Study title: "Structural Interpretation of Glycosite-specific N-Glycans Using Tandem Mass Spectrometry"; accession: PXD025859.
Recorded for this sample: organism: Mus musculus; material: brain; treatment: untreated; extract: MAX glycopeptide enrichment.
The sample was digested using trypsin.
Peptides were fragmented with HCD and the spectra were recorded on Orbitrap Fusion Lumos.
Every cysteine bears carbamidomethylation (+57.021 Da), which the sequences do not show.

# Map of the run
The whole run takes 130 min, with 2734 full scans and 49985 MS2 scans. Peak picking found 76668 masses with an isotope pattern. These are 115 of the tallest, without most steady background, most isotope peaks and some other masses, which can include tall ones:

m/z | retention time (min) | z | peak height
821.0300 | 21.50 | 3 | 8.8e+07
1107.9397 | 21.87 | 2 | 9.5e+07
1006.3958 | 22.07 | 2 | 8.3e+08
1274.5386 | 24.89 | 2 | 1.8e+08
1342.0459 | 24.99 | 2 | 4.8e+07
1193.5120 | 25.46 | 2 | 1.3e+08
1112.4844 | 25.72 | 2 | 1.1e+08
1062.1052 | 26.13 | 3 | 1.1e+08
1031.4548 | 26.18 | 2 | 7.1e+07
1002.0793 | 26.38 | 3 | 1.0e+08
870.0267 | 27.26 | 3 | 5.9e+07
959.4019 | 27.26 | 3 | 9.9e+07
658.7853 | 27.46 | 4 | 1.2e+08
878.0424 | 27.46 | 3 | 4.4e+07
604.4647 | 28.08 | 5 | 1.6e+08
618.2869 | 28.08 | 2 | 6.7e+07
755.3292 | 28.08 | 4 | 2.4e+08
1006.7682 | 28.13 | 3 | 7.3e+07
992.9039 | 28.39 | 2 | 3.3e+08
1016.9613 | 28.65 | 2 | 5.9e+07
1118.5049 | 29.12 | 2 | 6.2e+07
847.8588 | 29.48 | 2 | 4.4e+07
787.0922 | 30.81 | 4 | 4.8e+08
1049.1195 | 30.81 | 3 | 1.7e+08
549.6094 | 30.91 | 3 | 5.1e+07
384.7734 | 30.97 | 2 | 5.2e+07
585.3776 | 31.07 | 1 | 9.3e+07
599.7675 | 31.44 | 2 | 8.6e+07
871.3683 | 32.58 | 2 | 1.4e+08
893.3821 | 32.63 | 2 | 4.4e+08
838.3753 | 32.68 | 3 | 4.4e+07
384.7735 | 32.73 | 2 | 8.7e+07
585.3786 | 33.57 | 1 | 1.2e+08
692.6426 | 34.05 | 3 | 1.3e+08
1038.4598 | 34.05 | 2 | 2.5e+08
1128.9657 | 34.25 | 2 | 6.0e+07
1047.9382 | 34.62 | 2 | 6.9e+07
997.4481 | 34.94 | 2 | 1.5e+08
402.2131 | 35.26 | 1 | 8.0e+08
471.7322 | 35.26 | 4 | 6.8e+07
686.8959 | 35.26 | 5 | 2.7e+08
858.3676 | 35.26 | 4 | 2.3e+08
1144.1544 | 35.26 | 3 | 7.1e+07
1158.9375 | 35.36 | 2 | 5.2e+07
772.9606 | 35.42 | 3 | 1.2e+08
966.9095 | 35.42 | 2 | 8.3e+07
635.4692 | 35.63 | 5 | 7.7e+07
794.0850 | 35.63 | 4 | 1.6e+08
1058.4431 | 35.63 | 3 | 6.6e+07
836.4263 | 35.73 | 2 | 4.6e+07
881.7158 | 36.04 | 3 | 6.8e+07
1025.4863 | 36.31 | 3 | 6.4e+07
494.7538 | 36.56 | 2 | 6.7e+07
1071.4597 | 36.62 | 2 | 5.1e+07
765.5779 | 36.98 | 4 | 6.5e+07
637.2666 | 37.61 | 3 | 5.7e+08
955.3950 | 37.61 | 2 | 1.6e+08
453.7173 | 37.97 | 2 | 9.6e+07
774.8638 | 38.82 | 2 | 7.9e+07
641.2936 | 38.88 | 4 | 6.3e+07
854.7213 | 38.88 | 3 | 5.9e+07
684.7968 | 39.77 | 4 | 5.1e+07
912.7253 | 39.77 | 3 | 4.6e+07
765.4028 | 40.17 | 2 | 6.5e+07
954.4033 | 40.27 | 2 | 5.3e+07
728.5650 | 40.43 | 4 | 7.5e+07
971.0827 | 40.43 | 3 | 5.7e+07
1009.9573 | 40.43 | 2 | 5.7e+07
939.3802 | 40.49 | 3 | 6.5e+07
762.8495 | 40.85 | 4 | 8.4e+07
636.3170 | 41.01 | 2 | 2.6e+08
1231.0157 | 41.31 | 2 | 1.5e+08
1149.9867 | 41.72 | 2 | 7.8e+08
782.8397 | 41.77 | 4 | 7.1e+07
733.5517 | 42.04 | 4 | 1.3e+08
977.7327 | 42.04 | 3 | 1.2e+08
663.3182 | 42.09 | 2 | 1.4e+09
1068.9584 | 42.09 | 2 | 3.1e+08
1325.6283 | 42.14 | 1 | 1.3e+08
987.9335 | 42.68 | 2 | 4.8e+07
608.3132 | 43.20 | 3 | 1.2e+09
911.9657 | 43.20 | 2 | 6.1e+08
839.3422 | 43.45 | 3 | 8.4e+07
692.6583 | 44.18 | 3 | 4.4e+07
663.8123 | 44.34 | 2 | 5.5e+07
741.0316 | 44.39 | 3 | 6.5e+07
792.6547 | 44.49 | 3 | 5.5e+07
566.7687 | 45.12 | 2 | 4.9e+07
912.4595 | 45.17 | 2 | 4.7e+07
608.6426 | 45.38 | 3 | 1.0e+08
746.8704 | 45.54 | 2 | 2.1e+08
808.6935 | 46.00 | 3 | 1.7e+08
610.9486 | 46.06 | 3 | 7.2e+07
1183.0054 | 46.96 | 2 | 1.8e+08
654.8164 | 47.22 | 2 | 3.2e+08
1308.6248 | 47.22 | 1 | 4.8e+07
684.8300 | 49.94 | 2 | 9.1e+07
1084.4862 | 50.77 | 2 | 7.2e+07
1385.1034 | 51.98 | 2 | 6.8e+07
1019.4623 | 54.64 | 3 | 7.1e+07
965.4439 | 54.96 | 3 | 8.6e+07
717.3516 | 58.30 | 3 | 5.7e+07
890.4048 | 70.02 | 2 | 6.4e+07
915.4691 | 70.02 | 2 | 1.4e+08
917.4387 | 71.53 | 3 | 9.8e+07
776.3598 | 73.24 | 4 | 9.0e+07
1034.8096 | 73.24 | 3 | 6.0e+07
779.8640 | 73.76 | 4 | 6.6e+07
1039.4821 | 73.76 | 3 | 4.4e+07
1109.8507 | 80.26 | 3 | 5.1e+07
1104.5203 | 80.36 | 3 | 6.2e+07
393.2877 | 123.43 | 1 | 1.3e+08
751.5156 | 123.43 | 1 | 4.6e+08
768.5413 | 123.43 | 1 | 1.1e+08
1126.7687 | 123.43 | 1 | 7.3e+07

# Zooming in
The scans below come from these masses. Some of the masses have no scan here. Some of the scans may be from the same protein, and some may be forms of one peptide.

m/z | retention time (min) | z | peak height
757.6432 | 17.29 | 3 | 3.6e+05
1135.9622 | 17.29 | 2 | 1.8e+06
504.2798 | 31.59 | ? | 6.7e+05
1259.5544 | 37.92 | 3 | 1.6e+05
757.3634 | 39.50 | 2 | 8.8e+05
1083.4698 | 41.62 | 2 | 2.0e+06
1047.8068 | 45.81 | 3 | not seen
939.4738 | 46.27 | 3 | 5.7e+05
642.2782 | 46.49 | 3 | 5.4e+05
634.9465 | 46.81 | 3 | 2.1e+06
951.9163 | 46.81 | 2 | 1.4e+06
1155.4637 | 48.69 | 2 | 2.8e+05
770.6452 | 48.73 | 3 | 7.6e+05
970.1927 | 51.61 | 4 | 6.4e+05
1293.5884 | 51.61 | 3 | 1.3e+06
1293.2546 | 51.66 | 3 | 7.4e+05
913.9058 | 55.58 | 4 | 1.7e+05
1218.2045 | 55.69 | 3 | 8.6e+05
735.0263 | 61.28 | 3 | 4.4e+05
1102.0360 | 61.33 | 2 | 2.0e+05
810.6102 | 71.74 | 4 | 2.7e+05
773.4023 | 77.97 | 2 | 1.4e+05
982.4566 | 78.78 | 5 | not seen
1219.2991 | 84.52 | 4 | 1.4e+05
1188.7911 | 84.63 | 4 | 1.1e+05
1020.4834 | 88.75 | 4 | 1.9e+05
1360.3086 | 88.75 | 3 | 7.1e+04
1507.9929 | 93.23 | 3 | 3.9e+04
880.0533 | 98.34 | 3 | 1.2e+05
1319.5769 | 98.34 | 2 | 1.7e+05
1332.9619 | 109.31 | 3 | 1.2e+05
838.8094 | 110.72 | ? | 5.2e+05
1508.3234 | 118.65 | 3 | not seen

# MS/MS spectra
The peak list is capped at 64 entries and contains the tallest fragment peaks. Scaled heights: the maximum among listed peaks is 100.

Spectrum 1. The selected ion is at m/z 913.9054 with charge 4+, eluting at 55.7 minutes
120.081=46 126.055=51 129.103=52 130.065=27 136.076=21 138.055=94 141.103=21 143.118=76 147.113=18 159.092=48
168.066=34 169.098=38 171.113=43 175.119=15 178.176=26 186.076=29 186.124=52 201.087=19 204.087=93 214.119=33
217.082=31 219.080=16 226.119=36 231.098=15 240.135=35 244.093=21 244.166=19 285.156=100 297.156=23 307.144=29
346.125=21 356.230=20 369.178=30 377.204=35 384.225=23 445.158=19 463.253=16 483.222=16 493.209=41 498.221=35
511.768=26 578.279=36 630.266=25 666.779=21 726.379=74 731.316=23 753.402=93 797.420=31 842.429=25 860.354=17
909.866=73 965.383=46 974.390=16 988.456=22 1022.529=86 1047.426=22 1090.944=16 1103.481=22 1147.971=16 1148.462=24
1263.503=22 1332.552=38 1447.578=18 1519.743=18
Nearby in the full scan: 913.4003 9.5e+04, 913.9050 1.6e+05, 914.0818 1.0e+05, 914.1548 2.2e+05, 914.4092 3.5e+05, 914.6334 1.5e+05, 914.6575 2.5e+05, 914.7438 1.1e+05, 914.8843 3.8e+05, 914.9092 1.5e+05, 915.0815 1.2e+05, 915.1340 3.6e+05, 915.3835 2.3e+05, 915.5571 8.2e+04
Ions assigned: y1-H2O (129.103); y1 (147.113); b2 (201.087); y2 (244.166); b4 (445.158); y10^2 (511.768); y7 (726.379); y8 (797.420); y10 (1022.529); y15 (1519.743)
Best candidate: AEDEVMEGAQGGEDAATGDSAAAPAAEEPQAPAENAPK (prob. 60%) / another sequence or form (prob. 40%)

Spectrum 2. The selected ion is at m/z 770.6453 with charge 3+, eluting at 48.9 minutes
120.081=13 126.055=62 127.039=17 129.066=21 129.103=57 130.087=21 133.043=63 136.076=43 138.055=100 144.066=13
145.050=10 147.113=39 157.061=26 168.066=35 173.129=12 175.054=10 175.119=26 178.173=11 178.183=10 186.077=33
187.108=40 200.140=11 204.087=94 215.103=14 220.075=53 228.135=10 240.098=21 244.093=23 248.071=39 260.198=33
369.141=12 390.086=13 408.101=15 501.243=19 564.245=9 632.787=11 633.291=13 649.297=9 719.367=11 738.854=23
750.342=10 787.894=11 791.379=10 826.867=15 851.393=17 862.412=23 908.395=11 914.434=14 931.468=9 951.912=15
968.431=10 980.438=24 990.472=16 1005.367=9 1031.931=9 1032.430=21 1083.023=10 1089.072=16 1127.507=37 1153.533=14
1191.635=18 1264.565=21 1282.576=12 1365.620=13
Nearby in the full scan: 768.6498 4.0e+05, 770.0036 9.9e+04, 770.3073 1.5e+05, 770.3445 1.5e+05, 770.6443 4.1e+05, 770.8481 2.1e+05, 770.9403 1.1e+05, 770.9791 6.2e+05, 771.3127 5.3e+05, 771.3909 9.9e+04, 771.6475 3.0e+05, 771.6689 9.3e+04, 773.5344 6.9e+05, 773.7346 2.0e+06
Ions assigned: F immonium (120.081); y1-H2O (129.103); y1-NH3 (130.087); a1 (133.043); Y immonium (136.076); y1 (147.113); a2 (220.075); b2 (248.071); y2 (260.198); b3-H2O (390.086); b3 (408.101); y10^2 (632.787); y10^2 iso1 (633.291); y5 (649.297); y6 (750.342); y14^2 (826.867); y7 (851.393); y15^2 (908.395); y16^2 (951.912); y8 (980.438); y17^2 (1031.931); y17^2 iso1 (1032.430); y9 (1127.507); y10 (1264.565); y11 (1365.620)
Best candidate: CSCSYDATTHFETTCNDIK (prob. 99%)

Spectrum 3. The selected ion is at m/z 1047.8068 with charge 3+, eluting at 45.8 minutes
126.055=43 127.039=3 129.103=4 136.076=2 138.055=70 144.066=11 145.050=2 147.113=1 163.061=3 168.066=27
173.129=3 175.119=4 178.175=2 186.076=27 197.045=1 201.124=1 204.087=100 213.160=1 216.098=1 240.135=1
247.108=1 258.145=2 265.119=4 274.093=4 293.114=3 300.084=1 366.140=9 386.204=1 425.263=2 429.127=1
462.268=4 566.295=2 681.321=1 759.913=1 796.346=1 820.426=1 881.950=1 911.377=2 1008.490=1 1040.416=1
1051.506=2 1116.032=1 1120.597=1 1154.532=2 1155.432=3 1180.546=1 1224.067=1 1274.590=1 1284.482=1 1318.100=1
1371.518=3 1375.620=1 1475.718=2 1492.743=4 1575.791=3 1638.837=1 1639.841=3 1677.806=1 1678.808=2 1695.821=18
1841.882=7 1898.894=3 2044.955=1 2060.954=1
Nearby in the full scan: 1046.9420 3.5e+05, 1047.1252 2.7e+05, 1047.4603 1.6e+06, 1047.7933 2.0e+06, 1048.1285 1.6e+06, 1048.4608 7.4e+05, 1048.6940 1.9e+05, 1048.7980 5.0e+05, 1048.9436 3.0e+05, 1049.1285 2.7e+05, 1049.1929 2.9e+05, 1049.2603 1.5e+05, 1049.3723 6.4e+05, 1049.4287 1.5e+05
Ions assigned: Y immonium (136.076); y1 (175.119); a2 (265.119); b2 (293.114); y3 (425.263); y12^2 (759.913); y14^2 (881.950); b9 (1040.416); y17^2 (1051.506); y18^2 (1116.032); y9 (1120.597); y19^2 (1180.546); y20^2 (1224.067); y21^2 (1274.590); y22^2 (1318.100); y23^2 (1375.620)
Best candidate: EYVN[+0.9840]STSEESHDEDEIRPVQQQDLHR (prob. 90%)

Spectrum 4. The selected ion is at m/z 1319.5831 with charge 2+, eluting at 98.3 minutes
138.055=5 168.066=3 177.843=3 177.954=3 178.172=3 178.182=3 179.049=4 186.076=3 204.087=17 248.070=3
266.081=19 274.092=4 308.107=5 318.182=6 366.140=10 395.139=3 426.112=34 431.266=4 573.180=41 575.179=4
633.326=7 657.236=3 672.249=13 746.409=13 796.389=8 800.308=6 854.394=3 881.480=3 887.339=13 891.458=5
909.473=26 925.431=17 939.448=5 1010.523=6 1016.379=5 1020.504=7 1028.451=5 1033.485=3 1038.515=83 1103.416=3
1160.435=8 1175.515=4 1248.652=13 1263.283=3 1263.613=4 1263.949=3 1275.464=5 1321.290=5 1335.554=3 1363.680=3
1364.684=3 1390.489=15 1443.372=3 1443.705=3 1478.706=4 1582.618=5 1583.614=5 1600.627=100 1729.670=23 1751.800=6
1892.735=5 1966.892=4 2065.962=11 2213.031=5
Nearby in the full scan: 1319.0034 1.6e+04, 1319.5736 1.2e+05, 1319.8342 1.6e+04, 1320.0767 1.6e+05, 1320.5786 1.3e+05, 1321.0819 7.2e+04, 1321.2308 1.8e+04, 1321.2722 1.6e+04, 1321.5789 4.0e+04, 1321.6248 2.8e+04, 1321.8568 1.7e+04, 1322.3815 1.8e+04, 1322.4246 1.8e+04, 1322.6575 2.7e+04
Ions assigned: y1 (179.049); y2-H2O (248.070); y2 (266.081); internal-FC (308.107); b3 (318.182); internal-FCS (395.139); y3 (426.112); b4 (431.266); y4 (573.180); b6 (633.326); y5 (672.249); b7 (746.409); y6 (800.308); a8 (881.480); y7 (887.339); b8-H2O (891.458); b8 (909.473); a9 (1010.523); y8 (1016.379); b9-H2O (1020.504); b9 (1038.515); y9 (1103.416); y10 (1160.435); b11 (1248.652); y11 (1275.464); b12 (1363.680); b12 iso1 (1364.684); y12 (1390.489); b13 (1478.706); y14-H2O (1582.618); y14-NH3 (1583.614); y14 (1600.627); y15 (1729.670); b16 (1751.800); y16 (1892.735); b18 (1966.892); b19 (2065.962); b20 (2213.031)
Best candidate: FVAISDLYEPIDDGSESQVFCSC (prob. 99%)

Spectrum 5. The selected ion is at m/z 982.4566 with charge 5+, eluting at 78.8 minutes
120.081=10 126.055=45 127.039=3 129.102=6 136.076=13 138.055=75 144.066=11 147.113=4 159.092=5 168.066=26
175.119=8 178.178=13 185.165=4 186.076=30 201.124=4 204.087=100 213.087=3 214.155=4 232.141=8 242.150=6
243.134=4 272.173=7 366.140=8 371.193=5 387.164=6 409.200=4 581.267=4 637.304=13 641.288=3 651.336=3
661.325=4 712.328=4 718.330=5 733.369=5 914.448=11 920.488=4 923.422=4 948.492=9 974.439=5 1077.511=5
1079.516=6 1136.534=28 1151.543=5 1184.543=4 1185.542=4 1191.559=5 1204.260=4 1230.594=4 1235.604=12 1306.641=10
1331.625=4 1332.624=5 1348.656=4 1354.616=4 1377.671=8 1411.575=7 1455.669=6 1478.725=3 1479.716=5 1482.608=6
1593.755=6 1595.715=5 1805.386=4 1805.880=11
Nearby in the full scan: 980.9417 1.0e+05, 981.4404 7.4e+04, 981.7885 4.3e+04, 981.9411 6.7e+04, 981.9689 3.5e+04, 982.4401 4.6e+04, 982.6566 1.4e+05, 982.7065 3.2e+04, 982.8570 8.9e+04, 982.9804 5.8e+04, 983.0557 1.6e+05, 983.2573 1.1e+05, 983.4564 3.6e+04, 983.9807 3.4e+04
Ions assigned: nothing assigned
Best candidate: no peptide assigned

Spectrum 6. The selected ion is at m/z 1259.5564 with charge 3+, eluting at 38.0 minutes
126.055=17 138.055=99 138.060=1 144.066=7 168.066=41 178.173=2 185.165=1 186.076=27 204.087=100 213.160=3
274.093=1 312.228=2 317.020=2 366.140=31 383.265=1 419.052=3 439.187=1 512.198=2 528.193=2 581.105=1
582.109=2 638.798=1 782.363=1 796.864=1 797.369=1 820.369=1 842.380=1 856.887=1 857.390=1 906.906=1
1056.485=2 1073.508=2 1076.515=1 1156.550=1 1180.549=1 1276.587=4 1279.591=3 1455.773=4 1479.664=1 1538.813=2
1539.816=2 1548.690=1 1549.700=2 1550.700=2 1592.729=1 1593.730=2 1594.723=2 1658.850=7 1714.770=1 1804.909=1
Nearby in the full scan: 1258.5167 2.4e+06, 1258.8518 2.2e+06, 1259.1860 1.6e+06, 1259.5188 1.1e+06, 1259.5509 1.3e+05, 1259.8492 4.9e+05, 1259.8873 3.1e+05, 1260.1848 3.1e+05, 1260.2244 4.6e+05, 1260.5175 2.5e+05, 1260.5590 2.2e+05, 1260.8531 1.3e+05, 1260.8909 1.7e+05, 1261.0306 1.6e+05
Ions assigned: nothing assigned
Best candidate: not identified

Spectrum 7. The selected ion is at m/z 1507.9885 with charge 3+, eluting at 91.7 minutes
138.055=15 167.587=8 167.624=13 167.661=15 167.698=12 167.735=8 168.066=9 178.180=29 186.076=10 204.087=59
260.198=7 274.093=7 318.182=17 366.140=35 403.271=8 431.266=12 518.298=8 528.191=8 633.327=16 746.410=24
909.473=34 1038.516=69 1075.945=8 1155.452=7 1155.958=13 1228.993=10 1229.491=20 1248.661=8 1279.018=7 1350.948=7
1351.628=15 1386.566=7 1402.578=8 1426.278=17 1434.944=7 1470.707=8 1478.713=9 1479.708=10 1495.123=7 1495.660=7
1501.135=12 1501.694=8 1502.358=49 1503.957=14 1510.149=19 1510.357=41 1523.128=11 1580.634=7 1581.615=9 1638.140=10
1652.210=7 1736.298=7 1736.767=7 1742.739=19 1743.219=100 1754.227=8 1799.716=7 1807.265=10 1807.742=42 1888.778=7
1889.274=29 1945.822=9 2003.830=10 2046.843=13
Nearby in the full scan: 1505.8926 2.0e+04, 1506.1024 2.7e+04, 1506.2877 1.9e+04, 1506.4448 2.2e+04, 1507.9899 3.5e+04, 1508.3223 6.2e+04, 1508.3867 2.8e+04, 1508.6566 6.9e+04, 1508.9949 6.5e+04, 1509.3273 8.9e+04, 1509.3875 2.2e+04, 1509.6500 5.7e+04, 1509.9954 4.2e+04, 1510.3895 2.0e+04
Relative to scan 4, this peptide measures about 1883.79 Da heavier. The peaks in common include scan 4's b3, b4, b6, b7, b8, b9, b11 and b13.
Ions assigned: y2 (260.198); b3 (318.182); a4 (403.271); b4 (431.266); b5 (518.298); b6 (633.327); b7 (746.410); b8 (909.473); b9 (1038.516); y19^2 (1155.452); y19^2 iso1 (1155.958); y20^2 (1228.993); y20^2 iso1 (1229.491); b11 (1248.661); b13 (1478.713); b13 iso1 (1479.708); y30^2 (1742.739); y32^2 (1888.778); y32^2 iso1 (1889.274)
Best candidate: FVAISDLYEPIDDGSESQVFCSCSYDATTHFETTCNDIK (prob. 90%)

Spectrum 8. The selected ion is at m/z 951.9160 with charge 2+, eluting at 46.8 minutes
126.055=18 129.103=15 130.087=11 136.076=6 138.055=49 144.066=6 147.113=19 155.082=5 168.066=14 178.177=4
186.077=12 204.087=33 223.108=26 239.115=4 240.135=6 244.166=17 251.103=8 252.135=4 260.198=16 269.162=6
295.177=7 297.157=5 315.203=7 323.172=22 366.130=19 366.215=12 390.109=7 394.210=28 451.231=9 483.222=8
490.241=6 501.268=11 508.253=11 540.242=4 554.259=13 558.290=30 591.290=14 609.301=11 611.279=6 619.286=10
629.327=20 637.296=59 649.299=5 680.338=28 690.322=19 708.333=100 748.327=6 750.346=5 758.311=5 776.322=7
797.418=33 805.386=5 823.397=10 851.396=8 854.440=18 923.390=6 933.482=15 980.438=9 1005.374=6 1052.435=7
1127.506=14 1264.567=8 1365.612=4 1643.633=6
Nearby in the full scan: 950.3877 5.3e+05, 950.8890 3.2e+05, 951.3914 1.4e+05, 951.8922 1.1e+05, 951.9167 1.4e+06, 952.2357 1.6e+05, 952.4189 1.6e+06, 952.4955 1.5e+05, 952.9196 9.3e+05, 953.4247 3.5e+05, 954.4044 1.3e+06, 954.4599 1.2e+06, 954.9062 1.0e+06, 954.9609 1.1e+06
Against scan 2, the neutral mass is about 407.10 Da lighter. Recurring here: that scan's y2, y5, y6, y7, y8, y9, y10 and y11.
Ions assigned: y1-H2O (129.103); y1-NH3 (130.087); Y immonium (136.076); y1 (147.113); a2 (223.108); b2 (251.103); y2 (260.198); b3 (366.130); internal-CND (390.109); y5 (649.299); a7 (748.327); y6 (750.346); b7-H2O (758.311); b7 (776.322); y7 (851.396); b8 (923.390); y8 (980.438); b9 (1052.435); y9 (1127.506); y10 (1264.567); y11 (1365.612); b14 (1643.633)
Best candidate: SYDATTHFETTCNDIK (prob. 99%)

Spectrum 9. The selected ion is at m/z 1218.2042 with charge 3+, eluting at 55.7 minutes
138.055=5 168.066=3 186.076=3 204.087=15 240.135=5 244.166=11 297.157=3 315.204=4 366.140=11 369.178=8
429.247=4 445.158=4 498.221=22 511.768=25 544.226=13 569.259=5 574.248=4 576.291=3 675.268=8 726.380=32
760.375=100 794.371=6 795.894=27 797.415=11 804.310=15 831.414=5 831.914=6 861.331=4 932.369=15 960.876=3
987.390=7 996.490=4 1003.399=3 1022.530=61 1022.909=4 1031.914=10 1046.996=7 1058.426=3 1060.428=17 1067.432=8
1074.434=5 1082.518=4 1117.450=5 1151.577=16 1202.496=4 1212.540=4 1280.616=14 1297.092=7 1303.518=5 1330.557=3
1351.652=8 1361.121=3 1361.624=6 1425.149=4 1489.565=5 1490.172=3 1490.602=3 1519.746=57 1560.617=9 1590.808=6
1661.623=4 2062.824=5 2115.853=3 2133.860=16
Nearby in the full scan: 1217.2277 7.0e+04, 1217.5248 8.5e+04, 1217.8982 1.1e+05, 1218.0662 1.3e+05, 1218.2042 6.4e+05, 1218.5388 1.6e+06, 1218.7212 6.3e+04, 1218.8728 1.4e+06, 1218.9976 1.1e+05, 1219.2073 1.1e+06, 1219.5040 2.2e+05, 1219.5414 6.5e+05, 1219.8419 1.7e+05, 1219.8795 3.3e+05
Ions assigned: internal-AAP (240.135); y2 (244.166); internal-PQA (297.157); y3 (315.204); internal-PAAE (369.178); y4 (429.247); b4 (445.158); internal-PAAEE (498.221); y10^2 (511.768); b5 (544.226); y11^2 (576.291); b6 (675.268); y7 (726.380); y15^2 (760.375); y16^2 (795.894); y8 (797.415); b7 (804.310); y17^2 (831.414); y17^2 iso1 (831.914); b8 (861.331); b9 (932.369); y10 (1022.530); y22^2 (1046.996); b10 (1060.428); y23^2 (1082.518); b11 (1117.450); y11 (1151.577); y12 (1280.616); y28^2 (1297.092); b13 (1303.518); y13 (1351.652); y29^2 (1361.121); y29^2 iso1 (1361.624); y31^2 (1425.149); y15 (1519.746); b16 (1560.617); b22 (2062.824); b23-H2O (2115.853); b23 (2133.860)
Best candidate: AEDEVMEGAQGGEDAATGDSAAAPAAEEPQAPAENAPK (prob. 99%)

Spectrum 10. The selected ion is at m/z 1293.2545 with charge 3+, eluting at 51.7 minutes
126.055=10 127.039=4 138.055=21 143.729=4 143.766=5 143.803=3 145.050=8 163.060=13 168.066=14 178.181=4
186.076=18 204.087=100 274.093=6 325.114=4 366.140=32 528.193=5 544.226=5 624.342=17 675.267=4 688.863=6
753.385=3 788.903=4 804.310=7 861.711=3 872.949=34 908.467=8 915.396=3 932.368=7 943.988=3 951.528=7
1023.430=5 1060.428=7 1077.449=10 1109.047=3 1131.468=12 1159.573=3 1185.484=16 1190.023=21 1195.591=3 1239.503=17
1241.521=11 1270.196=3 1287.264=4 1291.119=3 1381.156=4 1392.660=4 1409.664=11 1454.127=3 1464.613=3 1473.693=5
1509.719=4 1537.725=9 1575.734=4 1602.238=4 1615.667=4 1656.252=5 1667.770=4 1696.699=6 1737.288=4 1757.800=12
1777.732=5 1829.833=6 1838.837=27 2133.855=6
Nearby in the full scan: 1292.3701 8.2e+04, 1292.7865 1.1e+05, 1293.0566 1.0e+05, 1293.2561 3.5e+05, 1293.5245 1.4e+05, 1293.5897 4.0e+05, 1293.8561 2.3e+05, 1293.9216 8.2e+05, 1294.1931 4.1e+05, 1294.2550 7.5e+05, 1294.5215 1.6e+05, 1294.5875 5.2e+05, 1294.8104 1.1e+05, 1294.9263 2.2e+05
Relative to scan 9, this peptide measures about 225.15 Da heavier. The peaks in common include that scan's b5, b6, b7, b9, b10 and b23. Moved by the same mass, divided by the ion's charge: that scan's y7 to 951.528 (y9 here), y10^2 to 624.342 (y12^2 here), y11^2 to 688.863 (y13^2 here), y15^2 to 872.949 (y17^2 here), y16^2 to 908.467 (y18^2 here).
Ions assigned: b5 (544.226); y12^2 (624.342); b6 (675.267); y13^2 (688.863); y14^2 (753.385); y15^2 (788.903); b7 (804.310); y17^2 (872.949); y18^2 (908.467); b9 (932.368); y19^2 (943.988); y9 (951.528); b10 (1060.428); y23^2 (1109.047); y24^2 (1159.573); y29^2 (1381.156); y30^2 (1409.664); y31^2 (1473.693); y33^2 (1537.725); y34^2 (1602.238); y35^2 (1667.770); b23 (2133.855)
Best candidate: AEDEVMEGAQGGEDAATGDSAAAPAAEEPQAPAENAPKPK (prob. 90%)

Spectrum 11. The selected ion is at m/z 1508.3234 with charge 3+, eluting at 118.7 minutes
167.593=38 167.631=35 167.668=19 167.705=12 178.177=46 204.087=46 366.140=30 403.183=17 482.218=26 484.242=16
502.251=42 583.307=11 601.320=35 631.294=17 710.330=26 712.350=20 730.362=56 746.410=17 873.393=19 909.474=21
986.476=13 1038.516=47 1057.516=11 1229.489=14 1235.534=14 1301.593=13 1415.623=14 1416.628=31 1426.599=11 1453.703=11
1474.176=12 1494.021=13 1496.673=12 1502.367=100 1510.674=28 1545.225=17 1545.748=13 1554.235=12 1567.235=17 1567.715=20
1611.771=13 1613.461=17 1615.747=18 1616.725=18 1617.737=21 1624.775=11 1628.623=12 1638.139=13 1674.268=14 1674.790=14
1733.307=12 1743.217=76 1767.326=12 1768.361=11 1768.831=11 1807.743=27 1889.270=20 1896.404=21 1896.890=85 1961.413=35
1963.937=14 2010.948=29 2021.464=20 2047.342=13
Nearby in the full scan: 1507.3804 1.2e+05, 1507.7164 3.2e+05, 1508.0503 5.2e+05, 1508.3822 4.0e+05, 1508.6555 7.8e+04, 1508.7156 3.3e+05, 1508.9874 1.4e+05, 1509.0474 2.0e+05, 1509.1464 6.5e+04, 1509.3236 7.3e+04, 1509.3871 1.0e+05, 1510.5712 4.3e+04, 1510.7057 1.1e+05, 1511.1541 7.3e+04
Ions assigned: nothing assigned
Best candidate: no confident match

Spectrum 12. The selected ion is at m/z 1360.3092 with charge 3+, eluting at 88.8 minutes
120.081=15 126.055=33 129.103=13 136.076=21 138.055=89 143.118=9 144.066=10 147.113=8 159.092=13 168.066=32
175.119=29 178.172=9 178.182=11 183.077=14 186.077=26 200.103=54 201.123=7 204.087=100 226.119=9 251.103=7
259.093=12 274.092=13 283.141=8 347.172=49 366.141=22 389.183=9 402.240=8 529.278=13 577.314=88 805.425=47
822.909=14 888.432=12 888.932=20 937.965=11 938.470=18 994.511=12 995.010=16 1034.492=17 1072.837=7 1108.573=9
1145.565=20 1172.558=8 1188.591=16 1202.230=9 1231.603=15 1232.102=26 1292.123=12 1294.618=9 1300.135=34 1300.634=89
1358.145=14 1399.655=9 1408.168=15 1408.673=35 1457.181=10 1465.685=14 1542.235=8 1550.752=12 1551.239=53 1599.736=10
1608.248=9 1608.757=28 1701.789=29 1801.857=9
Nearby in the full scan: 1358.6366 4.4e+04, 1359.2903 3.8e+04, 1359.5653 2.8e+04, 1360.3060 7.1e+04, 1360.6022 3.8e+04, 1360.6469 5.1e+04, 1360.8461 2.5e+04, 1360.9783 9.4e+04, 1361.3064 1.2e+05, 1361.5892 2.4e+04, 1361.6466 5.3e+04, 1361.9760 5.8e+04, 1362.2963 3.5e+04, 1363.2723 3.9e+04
Ions assigned: F immonium (120.081); W immonium (159.092); y1 (175.119); b2-NH3 (183.077); b2 (200.103); b3 (347.172); y5 (577.314); y7 (805.425); y15^2 (822.909); y16^2 (888.432); y16^2 iso1 (888.932); y17^2 (937.965); y17^2 iso1 (938.470); y18^2 (994.511); y18^2 iso1 (995.010); y10 (1145.565); y22^2 (1231.603); y22^2 iso1 (1232.102); y23^2 (1300.135); y23^2 iso1 (1300.634); y25-NH3^2 (1399.655); y25^2 (1408.168); y25^2 iso1 (1408.673); y26-NH3^2 (1457.181); y26^2 (1465.685); y28-NH3^2 (1542.235); y29-NH3^2 (1599.736); y29^2 (1608.248); y29^2 iso1 (1608.757)
Best candidate: AQFMSLWDGLDTDHSCQVIVMGATNRPQDLDSAIMR (prob. 90%)

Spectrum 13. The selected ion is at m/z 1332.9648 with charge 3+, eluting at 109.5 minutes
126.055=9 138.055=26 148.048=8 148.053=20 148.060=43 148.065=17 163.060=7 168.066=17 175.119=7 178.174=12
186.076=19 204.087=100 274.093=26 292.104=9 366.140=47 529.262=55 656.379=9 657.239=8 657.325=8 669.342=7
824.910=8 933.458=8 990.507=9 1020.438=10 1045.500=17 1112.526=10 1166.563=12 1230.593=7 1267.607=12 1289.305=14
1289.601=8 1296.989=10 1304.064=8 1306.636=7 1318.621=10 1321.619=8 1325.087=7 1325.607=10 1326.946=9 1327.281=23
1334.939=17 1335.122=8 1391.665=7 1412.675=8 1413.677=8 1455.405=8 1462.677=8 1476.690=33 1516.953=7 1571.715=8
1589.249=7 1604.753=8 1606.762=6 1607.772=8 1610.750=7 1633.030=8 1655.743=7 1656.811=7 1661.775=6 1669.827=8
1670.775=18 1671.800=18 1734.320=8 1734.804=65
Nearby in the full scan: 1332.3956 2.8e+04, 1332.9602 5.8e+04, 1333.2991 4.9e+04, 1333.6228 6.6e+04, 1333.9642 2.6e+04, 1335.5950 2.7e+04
Ions assigned: y5 (529.262); y6 (657.325); b13^2 (824.910); b16^2 (990.507); y9 (1045.500); b18^2 (1112.526); b20^2 (1267.607); precursor-H2O^3 (1326.946); precursor-NH3^3 (1327.281); b24^2 (1476.690); b26^2 (1589.249); y14 (1610.750); b27-H2O^2 (1661.775); b27^2 (1670.775); b28^2 (1734.804)
Best candidate: KEPEERPTFEYLQ[+0.9840]AFLEDYFTSTEPQYQPGENL (prob. 70%) / another sequence or form (prob. 30%)

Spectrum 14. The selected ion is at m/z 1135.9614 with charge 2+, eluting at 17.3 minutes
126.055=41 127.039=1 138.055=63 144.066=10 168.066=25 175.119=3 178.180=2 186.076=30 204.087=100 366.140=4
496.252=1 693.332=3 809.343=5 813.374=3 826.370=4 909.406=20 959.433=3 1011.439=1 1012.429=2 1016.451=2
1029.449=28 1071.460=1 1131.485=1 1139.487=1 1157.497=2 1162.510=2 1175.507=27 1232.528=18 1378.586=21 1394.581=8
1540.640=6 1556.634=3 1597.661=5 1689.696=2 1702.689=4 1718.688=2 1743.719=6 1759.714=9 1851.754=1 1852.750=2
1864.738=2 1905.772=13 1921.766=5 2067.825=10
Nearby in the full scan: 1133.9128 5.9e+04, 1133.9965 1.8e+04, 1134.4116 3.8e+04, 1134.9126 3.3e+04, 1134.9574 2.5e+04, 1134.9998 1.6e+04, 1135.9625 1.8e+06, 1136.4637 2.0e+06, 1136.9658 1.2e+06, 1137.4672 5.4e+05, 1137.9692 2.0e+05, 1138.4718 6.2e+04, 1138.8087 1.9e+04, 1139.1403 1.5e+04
Ions assigned: ox HexNAc fragment (138.055); ox HexNAc fragment (144.066); ox HexNAc-2H2O (168.066); y1 (175.119); ox HexNAc-H2O (186.076); ox HexNAc (204.087); ox HexHexNAc (366.140); y4 (496.252); Y0 (826.370); Y1 (1029.449); Y1+Fuc (1175.507); Y2 (1232.528); Y2+Fuc (1378.586); Y3 (1394.581); Y4 (1556.634); Y5 (1718.688)
Best candidate: TDN[+1444.5339]GTYR (prob. 90%)

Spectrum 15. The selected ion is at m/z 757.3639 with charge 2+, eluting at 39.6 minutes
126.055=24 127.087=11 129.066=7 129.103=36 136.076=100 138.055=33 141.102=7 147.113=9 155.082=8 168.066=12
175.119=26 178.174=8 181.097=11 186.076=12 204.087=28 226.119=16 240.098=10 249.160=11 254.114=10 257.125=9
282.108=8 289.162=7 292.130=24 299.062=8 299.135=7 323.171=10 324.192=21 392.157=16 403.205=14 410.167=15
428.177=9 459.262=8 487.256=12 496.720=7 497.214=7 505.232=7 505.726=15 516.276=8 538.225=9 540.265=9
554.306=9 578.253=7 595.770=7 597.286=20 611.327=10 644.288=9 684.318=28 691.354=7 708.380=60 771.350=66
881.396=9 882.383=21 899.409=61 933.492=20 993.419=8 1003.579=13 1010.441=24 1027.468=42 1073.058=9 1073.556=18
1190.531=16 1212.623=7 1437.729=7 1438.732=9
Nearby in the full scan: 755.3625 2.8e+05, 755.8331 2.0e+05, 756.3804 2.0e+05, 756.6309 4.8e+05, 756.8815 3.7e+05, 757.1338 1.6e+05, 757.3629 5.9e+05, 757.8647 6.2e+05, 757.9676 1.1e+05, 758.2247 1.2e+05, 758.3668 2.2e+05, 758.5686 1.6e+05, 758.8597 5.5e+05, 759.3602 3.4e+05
Ions assigned: Y immonium (136.076); y1 (175.119); internal-QQ (257.125); y2 (289.162); internal-YQ (292.130); b3 (324.192); y3 (403.205); a4 (459.262); b4 (487.256); y9-H2O^2 (505.232); y9-NH3^2 (505.726); y4 (540.265); y10^2 (595.770); y5 (597.286); y6 (684.318); y7 (771.350); y8-H2O (881.396); y8-NH3 (882.383); y8 (899.409); y9-NH3 (1010.441); y9 (1027.468); y10 (1190.531)
Best candidate: [-17.0265]-QVLYQQSSGHNNR (prob. 99%)

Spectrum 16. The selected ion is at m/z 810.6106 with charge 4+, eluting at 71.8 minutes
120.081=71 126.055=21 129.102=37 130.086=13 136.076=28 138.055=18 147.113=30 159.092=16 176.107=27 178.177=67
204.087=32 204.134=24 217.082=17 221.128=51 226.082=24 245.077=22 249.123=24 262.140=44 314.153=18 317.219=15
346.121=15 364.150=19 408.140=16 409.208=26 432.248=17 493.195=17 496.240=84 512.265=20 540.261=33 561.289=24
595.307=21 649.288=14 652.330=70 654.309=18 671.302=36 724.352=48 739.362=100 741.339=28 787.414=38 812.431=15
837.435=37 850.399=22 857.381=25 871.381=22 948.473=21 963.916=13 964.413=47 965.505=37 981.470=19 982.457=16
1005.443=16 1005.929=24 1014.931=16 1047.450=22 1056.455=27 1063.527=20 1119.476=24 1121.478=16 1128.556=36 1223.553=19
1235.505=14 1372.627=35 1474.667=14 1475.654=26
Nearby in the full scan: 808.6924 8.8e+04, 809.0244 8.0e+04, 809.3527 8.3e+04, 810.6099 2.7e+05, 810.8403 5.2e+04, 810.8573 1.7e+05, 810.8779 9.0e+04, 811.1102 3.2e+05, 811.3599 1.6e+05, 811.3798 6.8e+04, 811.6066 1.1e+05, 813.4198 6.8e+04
Ions assigned: F immonium (120.081); y1-H2O (129.102); y1-NH3 (130.086); y1 (147.113); W immonium (159.092); internal-DT (217.082); y2 (262.140); b3-H2O (314.153); y3 (409.208); y4 (496.240); a5 (512.265); b5 (540.261); y5 (595.307); y6 (652.330); b6 (671.302); y7 (739.362); y8-NH3 (850.399); b7 (857.381); b14^2 (871.381); b16^2 (964.413); y9 (981.470); b17-H2O^2 (1005.929); b17^2 (1014.931); b18-H2O^2 (1056.455); b9 (1119.476); b12 (1475.654)
Best candidate: MTVAHMWFDN[+0.9840]QIHEADTTENQSGVSFDK (prob. 50%) / MTVAHMWFDNQ[+0.9840]IHEADTTENQSGVSFDK (prob. 40%)

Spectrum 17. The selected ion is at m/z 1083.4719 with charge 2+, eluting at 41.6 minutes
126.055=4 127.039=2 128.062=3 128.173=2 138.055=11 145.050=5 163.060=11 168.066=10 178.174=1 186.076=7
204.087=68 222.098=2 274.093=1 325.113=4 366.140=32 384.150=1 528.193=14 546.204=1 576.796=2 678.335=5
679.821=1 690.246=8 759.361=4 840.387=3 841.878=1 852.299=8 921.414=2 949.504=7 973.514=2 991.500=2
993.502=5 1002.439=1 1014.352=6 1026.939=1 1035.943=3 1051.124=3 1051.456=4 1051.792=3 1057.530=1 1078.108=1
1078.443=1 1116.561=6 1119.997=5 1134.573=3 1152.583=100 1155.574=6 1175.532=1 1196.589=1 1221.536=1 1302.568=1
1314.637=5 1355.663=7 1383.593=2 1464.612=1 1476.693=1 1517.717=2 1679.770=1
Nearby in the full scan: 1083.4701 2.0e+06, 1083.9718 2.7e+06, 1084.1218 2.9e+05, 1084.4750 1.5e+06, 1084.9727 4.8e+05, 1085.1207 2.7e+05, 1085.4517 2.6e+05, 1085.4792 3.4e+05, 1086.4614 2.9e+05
Ions assigned: nothing assigned
Best candidate: unknown

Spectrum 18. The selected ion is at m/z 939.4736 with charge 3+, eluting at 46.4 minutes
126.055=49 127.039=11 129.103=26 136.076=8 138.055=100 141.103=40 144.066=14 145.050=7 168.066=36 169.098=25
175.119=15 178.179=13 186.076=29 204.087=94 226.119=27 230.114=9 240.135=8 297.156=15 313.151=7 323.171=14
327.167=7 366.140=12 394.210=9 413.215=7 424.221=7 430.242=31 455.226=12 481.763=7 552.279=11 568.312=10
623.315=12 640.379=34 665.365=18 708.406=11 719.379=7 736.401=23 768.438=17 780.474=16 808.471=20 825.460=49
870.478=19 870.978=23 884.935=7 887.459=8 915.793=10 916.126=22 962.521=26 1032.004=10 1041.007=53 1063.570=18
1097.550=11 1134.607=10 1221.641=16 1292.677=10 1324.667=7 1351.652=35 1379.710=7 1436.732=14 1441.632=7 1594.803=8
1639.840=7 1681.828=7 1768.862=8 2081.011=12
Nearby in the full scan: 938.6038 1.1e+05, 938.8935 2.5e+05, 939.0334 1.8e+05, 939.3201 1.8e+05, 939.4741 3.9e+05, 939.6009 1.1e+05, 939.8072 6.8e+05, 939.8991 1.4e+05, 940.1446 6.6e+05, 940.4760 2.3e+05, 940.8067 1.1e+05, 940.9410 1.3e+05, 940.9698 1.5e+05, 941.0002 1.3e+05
Ions assigned: a2 (141.103); b2 (169.098); y1 (175.119); internal-PQ (226.119); internal-QT (230.114); internal-PSGA (313.151); internal-PPQ (323.171); internal-PQT (327.167); b4 (394.210); y4-NH3 (413.215); internal-PPQT (424.221); y4 (430.242); internal-PQTQ (455.226); y10^2 (481.763); internal-PPQTQ (552.279); internal-PQTQL (568.312); b6 (623.315); y6 (640.379); internal-PPQTQL (665.365); a7 (708.406); b7-NH3 (719.379); b7 (736.401); y8 (768.438); y9 (825.460); y20^2 (884.935); y30^3 (915.793); y30^3 iso1 (916.126); y10 (962.521); y24-H2O^2 (1032.004); y24^2 (1041.007); y11 (1063.570); y25^2 (1097.550); y12 (1134.607); y13 (1221.641); y14 (1292.677); y29^2 (1324.667); y15 (1379.710); y16 (1436.732); y18 (1594.803); y19 (1681.828); y20 (1768.862); y24 (2081.011)
Best candidate: APPQTQLPSGASSGTGSASATHGGAPLPGTR (prob. 99%)

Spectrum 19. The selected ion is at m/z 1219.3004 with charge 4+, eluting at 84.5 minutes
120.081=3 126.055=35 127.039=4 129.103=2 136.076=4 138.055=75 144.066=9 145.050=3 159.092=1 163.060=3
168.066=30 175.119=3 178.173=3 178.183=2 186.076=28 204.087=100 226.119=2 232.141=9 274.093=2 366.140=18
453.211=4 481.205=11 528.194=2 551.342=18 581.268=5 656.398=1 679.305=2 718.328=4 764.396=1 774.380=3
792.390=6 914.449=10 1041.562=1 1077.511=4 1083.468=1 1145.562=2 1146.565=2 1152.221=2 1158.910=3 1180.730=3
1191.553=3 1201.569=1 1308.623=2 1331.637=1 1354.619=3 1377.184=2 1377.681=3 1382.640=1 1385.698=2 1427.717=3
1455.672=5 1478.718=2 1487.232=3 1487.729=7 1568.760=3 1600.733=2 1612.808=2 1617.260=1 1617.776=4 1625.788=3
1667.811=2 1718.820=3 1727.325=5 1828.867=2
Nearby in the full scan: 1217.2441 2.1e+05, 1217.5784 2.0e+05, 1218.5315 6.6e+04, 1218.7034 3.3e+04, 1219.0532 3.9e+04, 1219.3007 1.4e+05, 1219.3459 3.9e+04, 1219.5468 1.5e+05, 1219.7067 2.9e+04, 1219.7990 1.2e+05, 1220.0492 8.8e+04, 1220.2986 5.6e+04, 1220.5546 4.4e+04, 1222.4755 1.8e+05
Ions assigned: F immonium (120.081); Y immonium (136.076); ox HexNAc fragment (138.055); ox HexNAc fragment (144.066); ox HexNAc-2H2O (168.066); y1 (175.119); ox HexNAc-H2O (186.076); ox HexNAc (204.087); internal-PAG (226.119); y2 (232.141); ox HexHexNAc (366.140); a4 (453.211); b4 (481.205); ox Hex2HexNAc (528.194); y5 (581.268); b6 (679.305); y6 (718.328); a7 (764.396); b7-H2O (774.380); b7 (792.390); y8 (914.449); y9 (1077.511); b11 (1145.562); b11 iso1 (1146.565); y10 (1191.553); b12 (1308.623); y11 (1354.619); y24-NH3^2 (1377.184); y24-NH3^2 iso1 (1377.681); y24^2 (1385.698); Y0^2 (1625.788); Y1^2 (1727.325); Y2^2 (1828.867)
Best candidate: DDLHPTLPAGQYFLNITYNYPVHSFDGR carrying about 1623 Da of N-glycan of unsettled composition, taking the precursor as the M+1 isotope peak (prob. 90%)

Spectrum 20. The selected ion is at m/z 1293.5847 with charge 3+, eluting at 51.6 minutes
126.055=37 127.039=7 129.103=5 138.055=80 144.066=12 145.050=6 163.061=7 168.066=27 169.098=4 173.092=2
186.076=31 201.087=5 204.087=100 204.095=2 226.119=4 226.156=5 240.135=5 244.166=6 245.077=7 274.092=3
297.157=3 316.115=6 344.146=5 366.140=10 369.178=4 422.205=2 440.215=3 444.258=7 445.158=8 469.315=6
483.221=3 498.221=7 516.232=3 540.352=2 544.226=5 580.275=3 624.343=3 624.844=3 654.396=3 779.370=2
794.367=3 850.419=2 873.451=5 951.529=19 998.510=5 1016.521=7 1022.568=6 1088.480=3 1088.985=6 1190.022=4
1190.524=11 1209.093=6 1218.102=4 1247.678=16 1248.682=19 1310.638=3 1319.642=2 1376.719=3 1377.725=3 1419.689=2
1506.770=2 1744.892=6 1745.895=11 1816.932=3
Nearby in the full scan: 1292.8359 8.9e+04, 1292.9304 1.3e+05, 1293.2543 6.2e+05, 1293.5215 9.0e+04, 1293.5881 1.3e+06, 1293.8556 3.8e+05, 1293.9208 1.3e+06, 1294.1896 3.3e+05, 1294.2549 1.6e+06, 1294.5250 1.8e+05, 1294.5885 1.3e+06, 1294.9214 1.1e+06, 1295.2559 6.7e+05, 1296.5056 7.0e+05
Ions assigned: y1-H2O (129.103); a2 (173.092); b2 (201.087); y2-H2O (226.156); y2 (244.166); b3 (316.115); b4 (445.158); y4 (469.315); a5 (516.232); y5 (540.352); b5 (544.226); y12^2 (624.343); y12^2 iso1 (624.844); y6 (654.396); y9 (951.529); y10 (1022.568); y12 (1247.678); y12 iso1 (1248.682); y13 (1376.719); y13 iso1 (1377.725); y17 (1744.892); y17 iso1 (1745.895)
Best candidate: AEDEVMEGAQGGEDAATGDSAAAPAAEEPQAPAENAPKPK isolated at M+1 (prob. 60%) / AEDEVMEGAQ[+0.9840]GGEDAATGDSAAAPAAEEPQAPAENAPKPK (prob. 15%) / another sequence or form (prob. 25%)

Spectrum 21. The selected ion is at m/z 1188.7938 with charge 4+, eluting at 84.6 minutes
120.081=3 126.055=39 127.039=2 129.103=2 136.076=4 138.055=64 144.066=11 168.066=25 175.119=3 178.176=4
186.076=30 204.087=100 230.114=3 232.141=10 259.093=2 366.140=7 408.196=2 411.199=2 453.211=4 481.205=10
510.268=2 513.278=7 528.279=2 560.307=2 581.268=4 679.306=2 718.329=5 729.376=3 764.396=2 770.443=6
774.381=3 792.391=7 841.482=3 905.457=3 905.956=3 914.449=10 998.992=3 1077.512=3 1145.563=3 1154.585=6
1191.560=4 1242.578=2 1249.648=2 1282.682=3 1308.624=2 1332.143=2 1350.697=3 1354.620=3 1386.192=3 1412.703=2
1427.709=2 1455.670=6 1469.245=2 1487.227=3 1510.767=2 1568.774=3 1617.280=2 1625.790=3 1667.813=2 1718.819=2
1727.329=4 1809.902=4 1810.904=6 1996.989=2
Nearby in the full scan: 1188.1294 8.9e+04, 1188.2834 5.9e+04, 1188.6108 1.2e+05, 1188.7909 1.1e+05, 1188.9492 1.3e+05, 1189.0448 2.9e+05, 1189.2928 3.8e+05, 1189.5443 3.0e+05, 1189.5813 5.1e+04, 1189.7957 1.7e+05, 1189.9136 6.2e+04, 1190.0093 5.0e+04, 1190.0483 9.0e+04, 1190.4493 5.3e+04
Ions assigned: F immonium (120.081); Y immonium (136.076); ox HexNAc fragment (138.055); ox HexNAc fragment (144.066); ox HexNAc-2H2O (168.066); y1 (175.119); ox HexNAc-H2O (186.076); ox HexNAc (204.087); y2 (232.141); ox HexHexNAc (366.140); a4 (453.211); b4 (481.205); y5 (581.268); b6 (679.306); y6 (718.329); a7 (764.396); b7-H2O (774.381); b7 (792.391); y8 (914.449); y9 (1077.512); b11 (1145.563); y10 (1191.560); b12 (1308.624); y11 (1354.620); y26^2 (1510.767); b14 (1568.774); Y0^2 (1625.790); Y1^2 (1727.329)
Best candidate: DDLHPTLPAGQYFLNITYNYPVHSFDGR with an N-glycan of about 1502 Da, composition not settled (prob. 90%)

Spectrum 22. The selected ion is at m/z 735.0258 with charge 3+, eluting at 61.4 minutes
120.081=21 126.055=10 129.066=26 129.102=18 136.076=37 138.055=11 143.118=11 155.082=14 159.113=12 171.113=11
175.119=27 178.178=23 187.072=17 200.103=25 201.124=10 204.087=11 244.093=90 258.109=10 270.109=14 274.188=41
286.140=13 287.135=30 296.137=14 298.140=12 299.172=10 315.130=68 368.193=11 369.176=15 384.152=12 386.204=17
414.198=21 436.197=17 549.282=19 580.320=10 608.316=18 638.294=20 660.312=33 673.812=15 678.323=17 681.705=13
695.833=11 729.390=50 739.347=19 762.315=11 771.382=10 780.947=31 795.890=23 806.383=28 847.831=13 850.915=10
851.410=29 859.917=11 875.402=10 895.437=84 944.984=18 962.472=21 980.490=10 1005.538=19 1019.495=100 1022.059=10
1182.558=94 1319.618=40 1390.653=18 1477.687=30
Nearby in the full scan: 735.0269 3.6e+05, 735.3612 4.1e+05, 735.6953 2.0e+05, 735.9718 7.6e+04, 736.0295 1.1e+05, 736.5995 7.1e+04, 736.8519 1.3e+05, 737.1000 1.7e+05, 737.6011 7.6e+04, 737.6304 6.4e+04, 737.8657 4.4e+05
Ions assigned: b2 (129.066); Y immonium (136.076); internal-AV-CO (143.118); internal-AV (171.113); y1 (175.119); internal-AD (187.072); internal-AQ (200.103); internal-IS (201.124); b3 (244.093); internal-QE (258.109); internal-DAV (286.140); a4 (287.135); internal-SAH (296.137); internal-VAQ (299.172); b4 (315.130); a5 (386.204); b5 (414.198); y3 (436.197); y4 (549.282); y11^2 (660.312); y5 (678.323); y12^2 (695.833); y13^2 (739.347); y14^2 (795.890); y6 (806.383); y15-H2O^2 (850.915); y15-NH3^2 (851.410); y15^2 (859.917); y16^2 (895.437); y8 (962.472); y18^2 (980.490); y9 (1019.495); y10 (1182.558); y11 (1319.618); y12 (1390.653); y13 (1477.687)
Best candidate: GADAVAQISAHYGGVQEICTR (prob. 99%)

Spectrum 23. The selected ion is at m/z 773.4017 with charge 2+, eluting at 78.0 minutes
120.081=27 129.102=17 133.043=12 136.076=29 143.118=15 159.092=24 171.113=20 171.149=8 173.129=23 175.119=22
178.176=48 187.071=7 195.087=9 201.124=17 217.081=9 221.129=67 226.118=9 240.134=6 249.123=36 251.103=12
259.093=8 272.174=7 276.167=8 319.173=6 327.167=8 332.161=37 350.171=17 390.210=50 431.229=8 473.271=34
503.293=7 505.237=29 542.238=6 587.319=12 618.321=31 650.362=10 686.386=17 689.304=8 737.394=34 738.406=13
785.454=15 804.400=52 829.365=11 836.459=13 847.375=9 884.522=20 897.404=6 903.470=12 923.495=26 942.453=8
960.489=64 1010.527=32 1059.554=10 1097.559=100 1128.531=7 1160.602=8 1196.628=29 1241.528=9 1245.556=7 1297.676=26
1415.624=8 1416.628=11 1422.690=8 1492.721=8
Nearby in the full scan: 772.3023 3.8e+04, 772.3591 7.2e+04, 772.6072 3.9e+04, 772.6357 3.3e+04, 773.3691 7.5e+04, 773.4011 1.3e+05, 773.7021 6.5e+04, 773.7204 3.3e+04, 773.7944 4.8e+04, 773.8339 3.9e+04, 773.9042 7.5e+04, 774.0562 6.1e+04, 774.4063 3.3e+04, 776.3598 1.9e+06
Ions assigned: F immonium (120.081); y1 (175.119); a2 (221.129); b2 (249.123); y2 (276.167); b3-H2O (332.161); b3 (350.171); b4-H2O (431.229); y4 (503.293); y5 (650.362); y6 (737.394); y7 (836.459); y8 (923.495); y9 (1010.527); y10 (1097.559); y11 (1196.628); y12 (1297.676)
Best candidate: TFTVSSSVSFQVTR (prob. 99%)
Looks chimeric with: VASEQSSHATCTVGVWIDAGSR/3 at m/z 773.37, with b2 (171.113); y3 (319.173); y4 (390.210); y5 (505.237); y6 (618.321); y7 (804.400); b9 (897.404); y8 (903.470); y9 (960.489); y10 (1059.554); y11 (1160.602); b14 (1415.624); y14 (1492.721)

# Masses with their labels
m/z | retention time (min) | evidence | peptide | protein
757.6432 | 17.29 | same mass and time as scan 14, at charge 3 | TDN[+1444.5339]GTYR | Cadm1 (or a close relative)
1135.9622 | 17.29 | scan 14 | TDN[+1444.5339]GTYR | Cadm1 (or a close relative)
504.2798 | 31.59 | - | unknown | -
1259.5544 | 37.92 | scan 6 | unknown | -
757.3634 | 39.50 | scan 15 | [-17.0265]-QVLYQQSSGHNNR | Epdr1
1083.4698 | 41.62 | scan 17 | unknown | -
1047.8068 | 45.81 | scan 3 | EYVN[+0.9840]STSEESHDEDEIRPVQQQDLHR | Atad1
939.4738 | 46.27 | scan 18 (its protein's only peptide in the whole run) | APPQTQLPSGASSGTGSASATHGGAPLPGTR | Bag6 (rests on one peptide)
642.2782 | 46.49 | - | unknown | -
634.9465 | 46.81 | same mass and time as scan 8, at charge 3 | SYDATTHFETTCNDIK | Gdi1
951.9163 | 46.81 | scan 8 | SYDATTHFETTCNDIK | Gdi1
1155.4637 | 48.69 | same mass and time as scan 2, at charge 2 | CSCSYDATTHFETTCNDIK | Gdi1
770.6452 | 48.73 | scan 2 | CSCSYDATTHFETTCNDIK | Gdi1
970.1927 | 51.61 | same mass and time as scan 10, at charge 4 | AEDEVMEGAQGGEDAATGDSAAAPAAEEPQAPAENAPKPK | Nap1l5
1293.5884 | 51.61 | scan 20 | AEDEVMEGAQGGEDAATGDSAAAPAAEEPQAPAENAPKPK isolated at M+1 (uncertain) | Nap1l5, if the peptide is right
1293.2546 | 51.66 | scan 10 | AEDEVMEGAQGGEDAATGDSAAAPAAEEPQAPAENAPKPK | Nap1l5
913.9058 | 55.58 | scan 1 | AEDEVMEGAQGGEDAATGDSAAAPAAEEPQAPAENAPK (uncertain) | Nap1l5, if the peptide is right
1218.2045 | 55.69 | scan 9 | AEDEVMEGAQGGEDAATGDSAAAPAAEEPQAPAENAPK | Nap1l5
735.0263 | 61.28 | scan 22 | GADAVAQISAHYGGVQEICTR | Atp2b4
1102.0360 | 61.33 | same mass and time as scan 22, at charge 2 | GADAVAQISAHYGGVQEICTR | Atp2b4
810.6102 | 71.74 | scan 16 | MTVAHMWFDN[+0.9840]QIHEADTTENQSGVSFDK (site uncertain) | Atp1a1
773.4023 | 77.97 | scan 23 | TFTVSSSVSFQVTR | Cadm3
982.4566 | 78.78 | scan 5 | unknown | -
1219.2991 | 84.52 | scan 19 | DDLHPTLPAGQYFLNITYNYPVHSFDGR, glycosylated (about 1623 Da of glycan, composition uncertain), taking the precursor as the M+1 isotope peak | Tmem30a
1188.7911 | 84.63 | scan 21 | DDLHPTLPAGQYFLNITYNYPVHSFDGR plus an N-glycan near 1502 Da; its composition is open | Tmem30a
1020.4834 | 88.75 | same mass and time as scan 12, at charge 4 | AQFMSLWDGLDTDHSCQVIVMGATNRPQDLDSAIMR | Atad1
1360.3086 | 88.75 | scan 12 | AQFMSLWDGLDTDHSCQVIVMGATNRPQDLDSAIMR | Atad1
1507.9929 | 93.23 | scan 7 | FVAISDLYEPIDDGSESQVFCSCSYDATTHFETTCNDIK | Gdi1
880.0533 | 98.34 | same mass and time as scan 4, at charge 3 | FVAISDLYEPIDDGSESQVFCSC | Gdi1
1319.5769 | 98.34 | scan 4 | FVAISDLYEPIDDGSESQVFCSC | Gdi1
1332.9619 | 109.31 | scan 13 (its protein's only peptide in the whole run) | KEPEERPTFEYLQ[+0.9840]AFLEDYFTSTEPQYQPGENL (uncertain) | Src, if the peptide is right (rests on one peptide)
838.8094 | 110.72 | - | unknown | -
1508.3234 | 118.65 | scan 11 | unknown | -

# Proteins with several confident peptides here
- Scans 2, 4, 7 and 8: 4 peptides of Rab GDP dissociation inhibitor alpha (Gdi1, P50396). These scans cover residues 380-418 of its 447 residues.
- Scans 3 and 12: 2 peptides of Outer mitochondrial transmembrane helix translocase (Atad1, Q9D5T0). These scans cover residues 214-249 and 313-338 of its 361 residues.
- Scans 9 and 10: 2 peptides of Nucleosome assembly protein 1-like 5 (Nap1l5, Q9JJF0). These scans cover residues 14-53 of its 156 residues. Scans 1 and 20 may belong here too.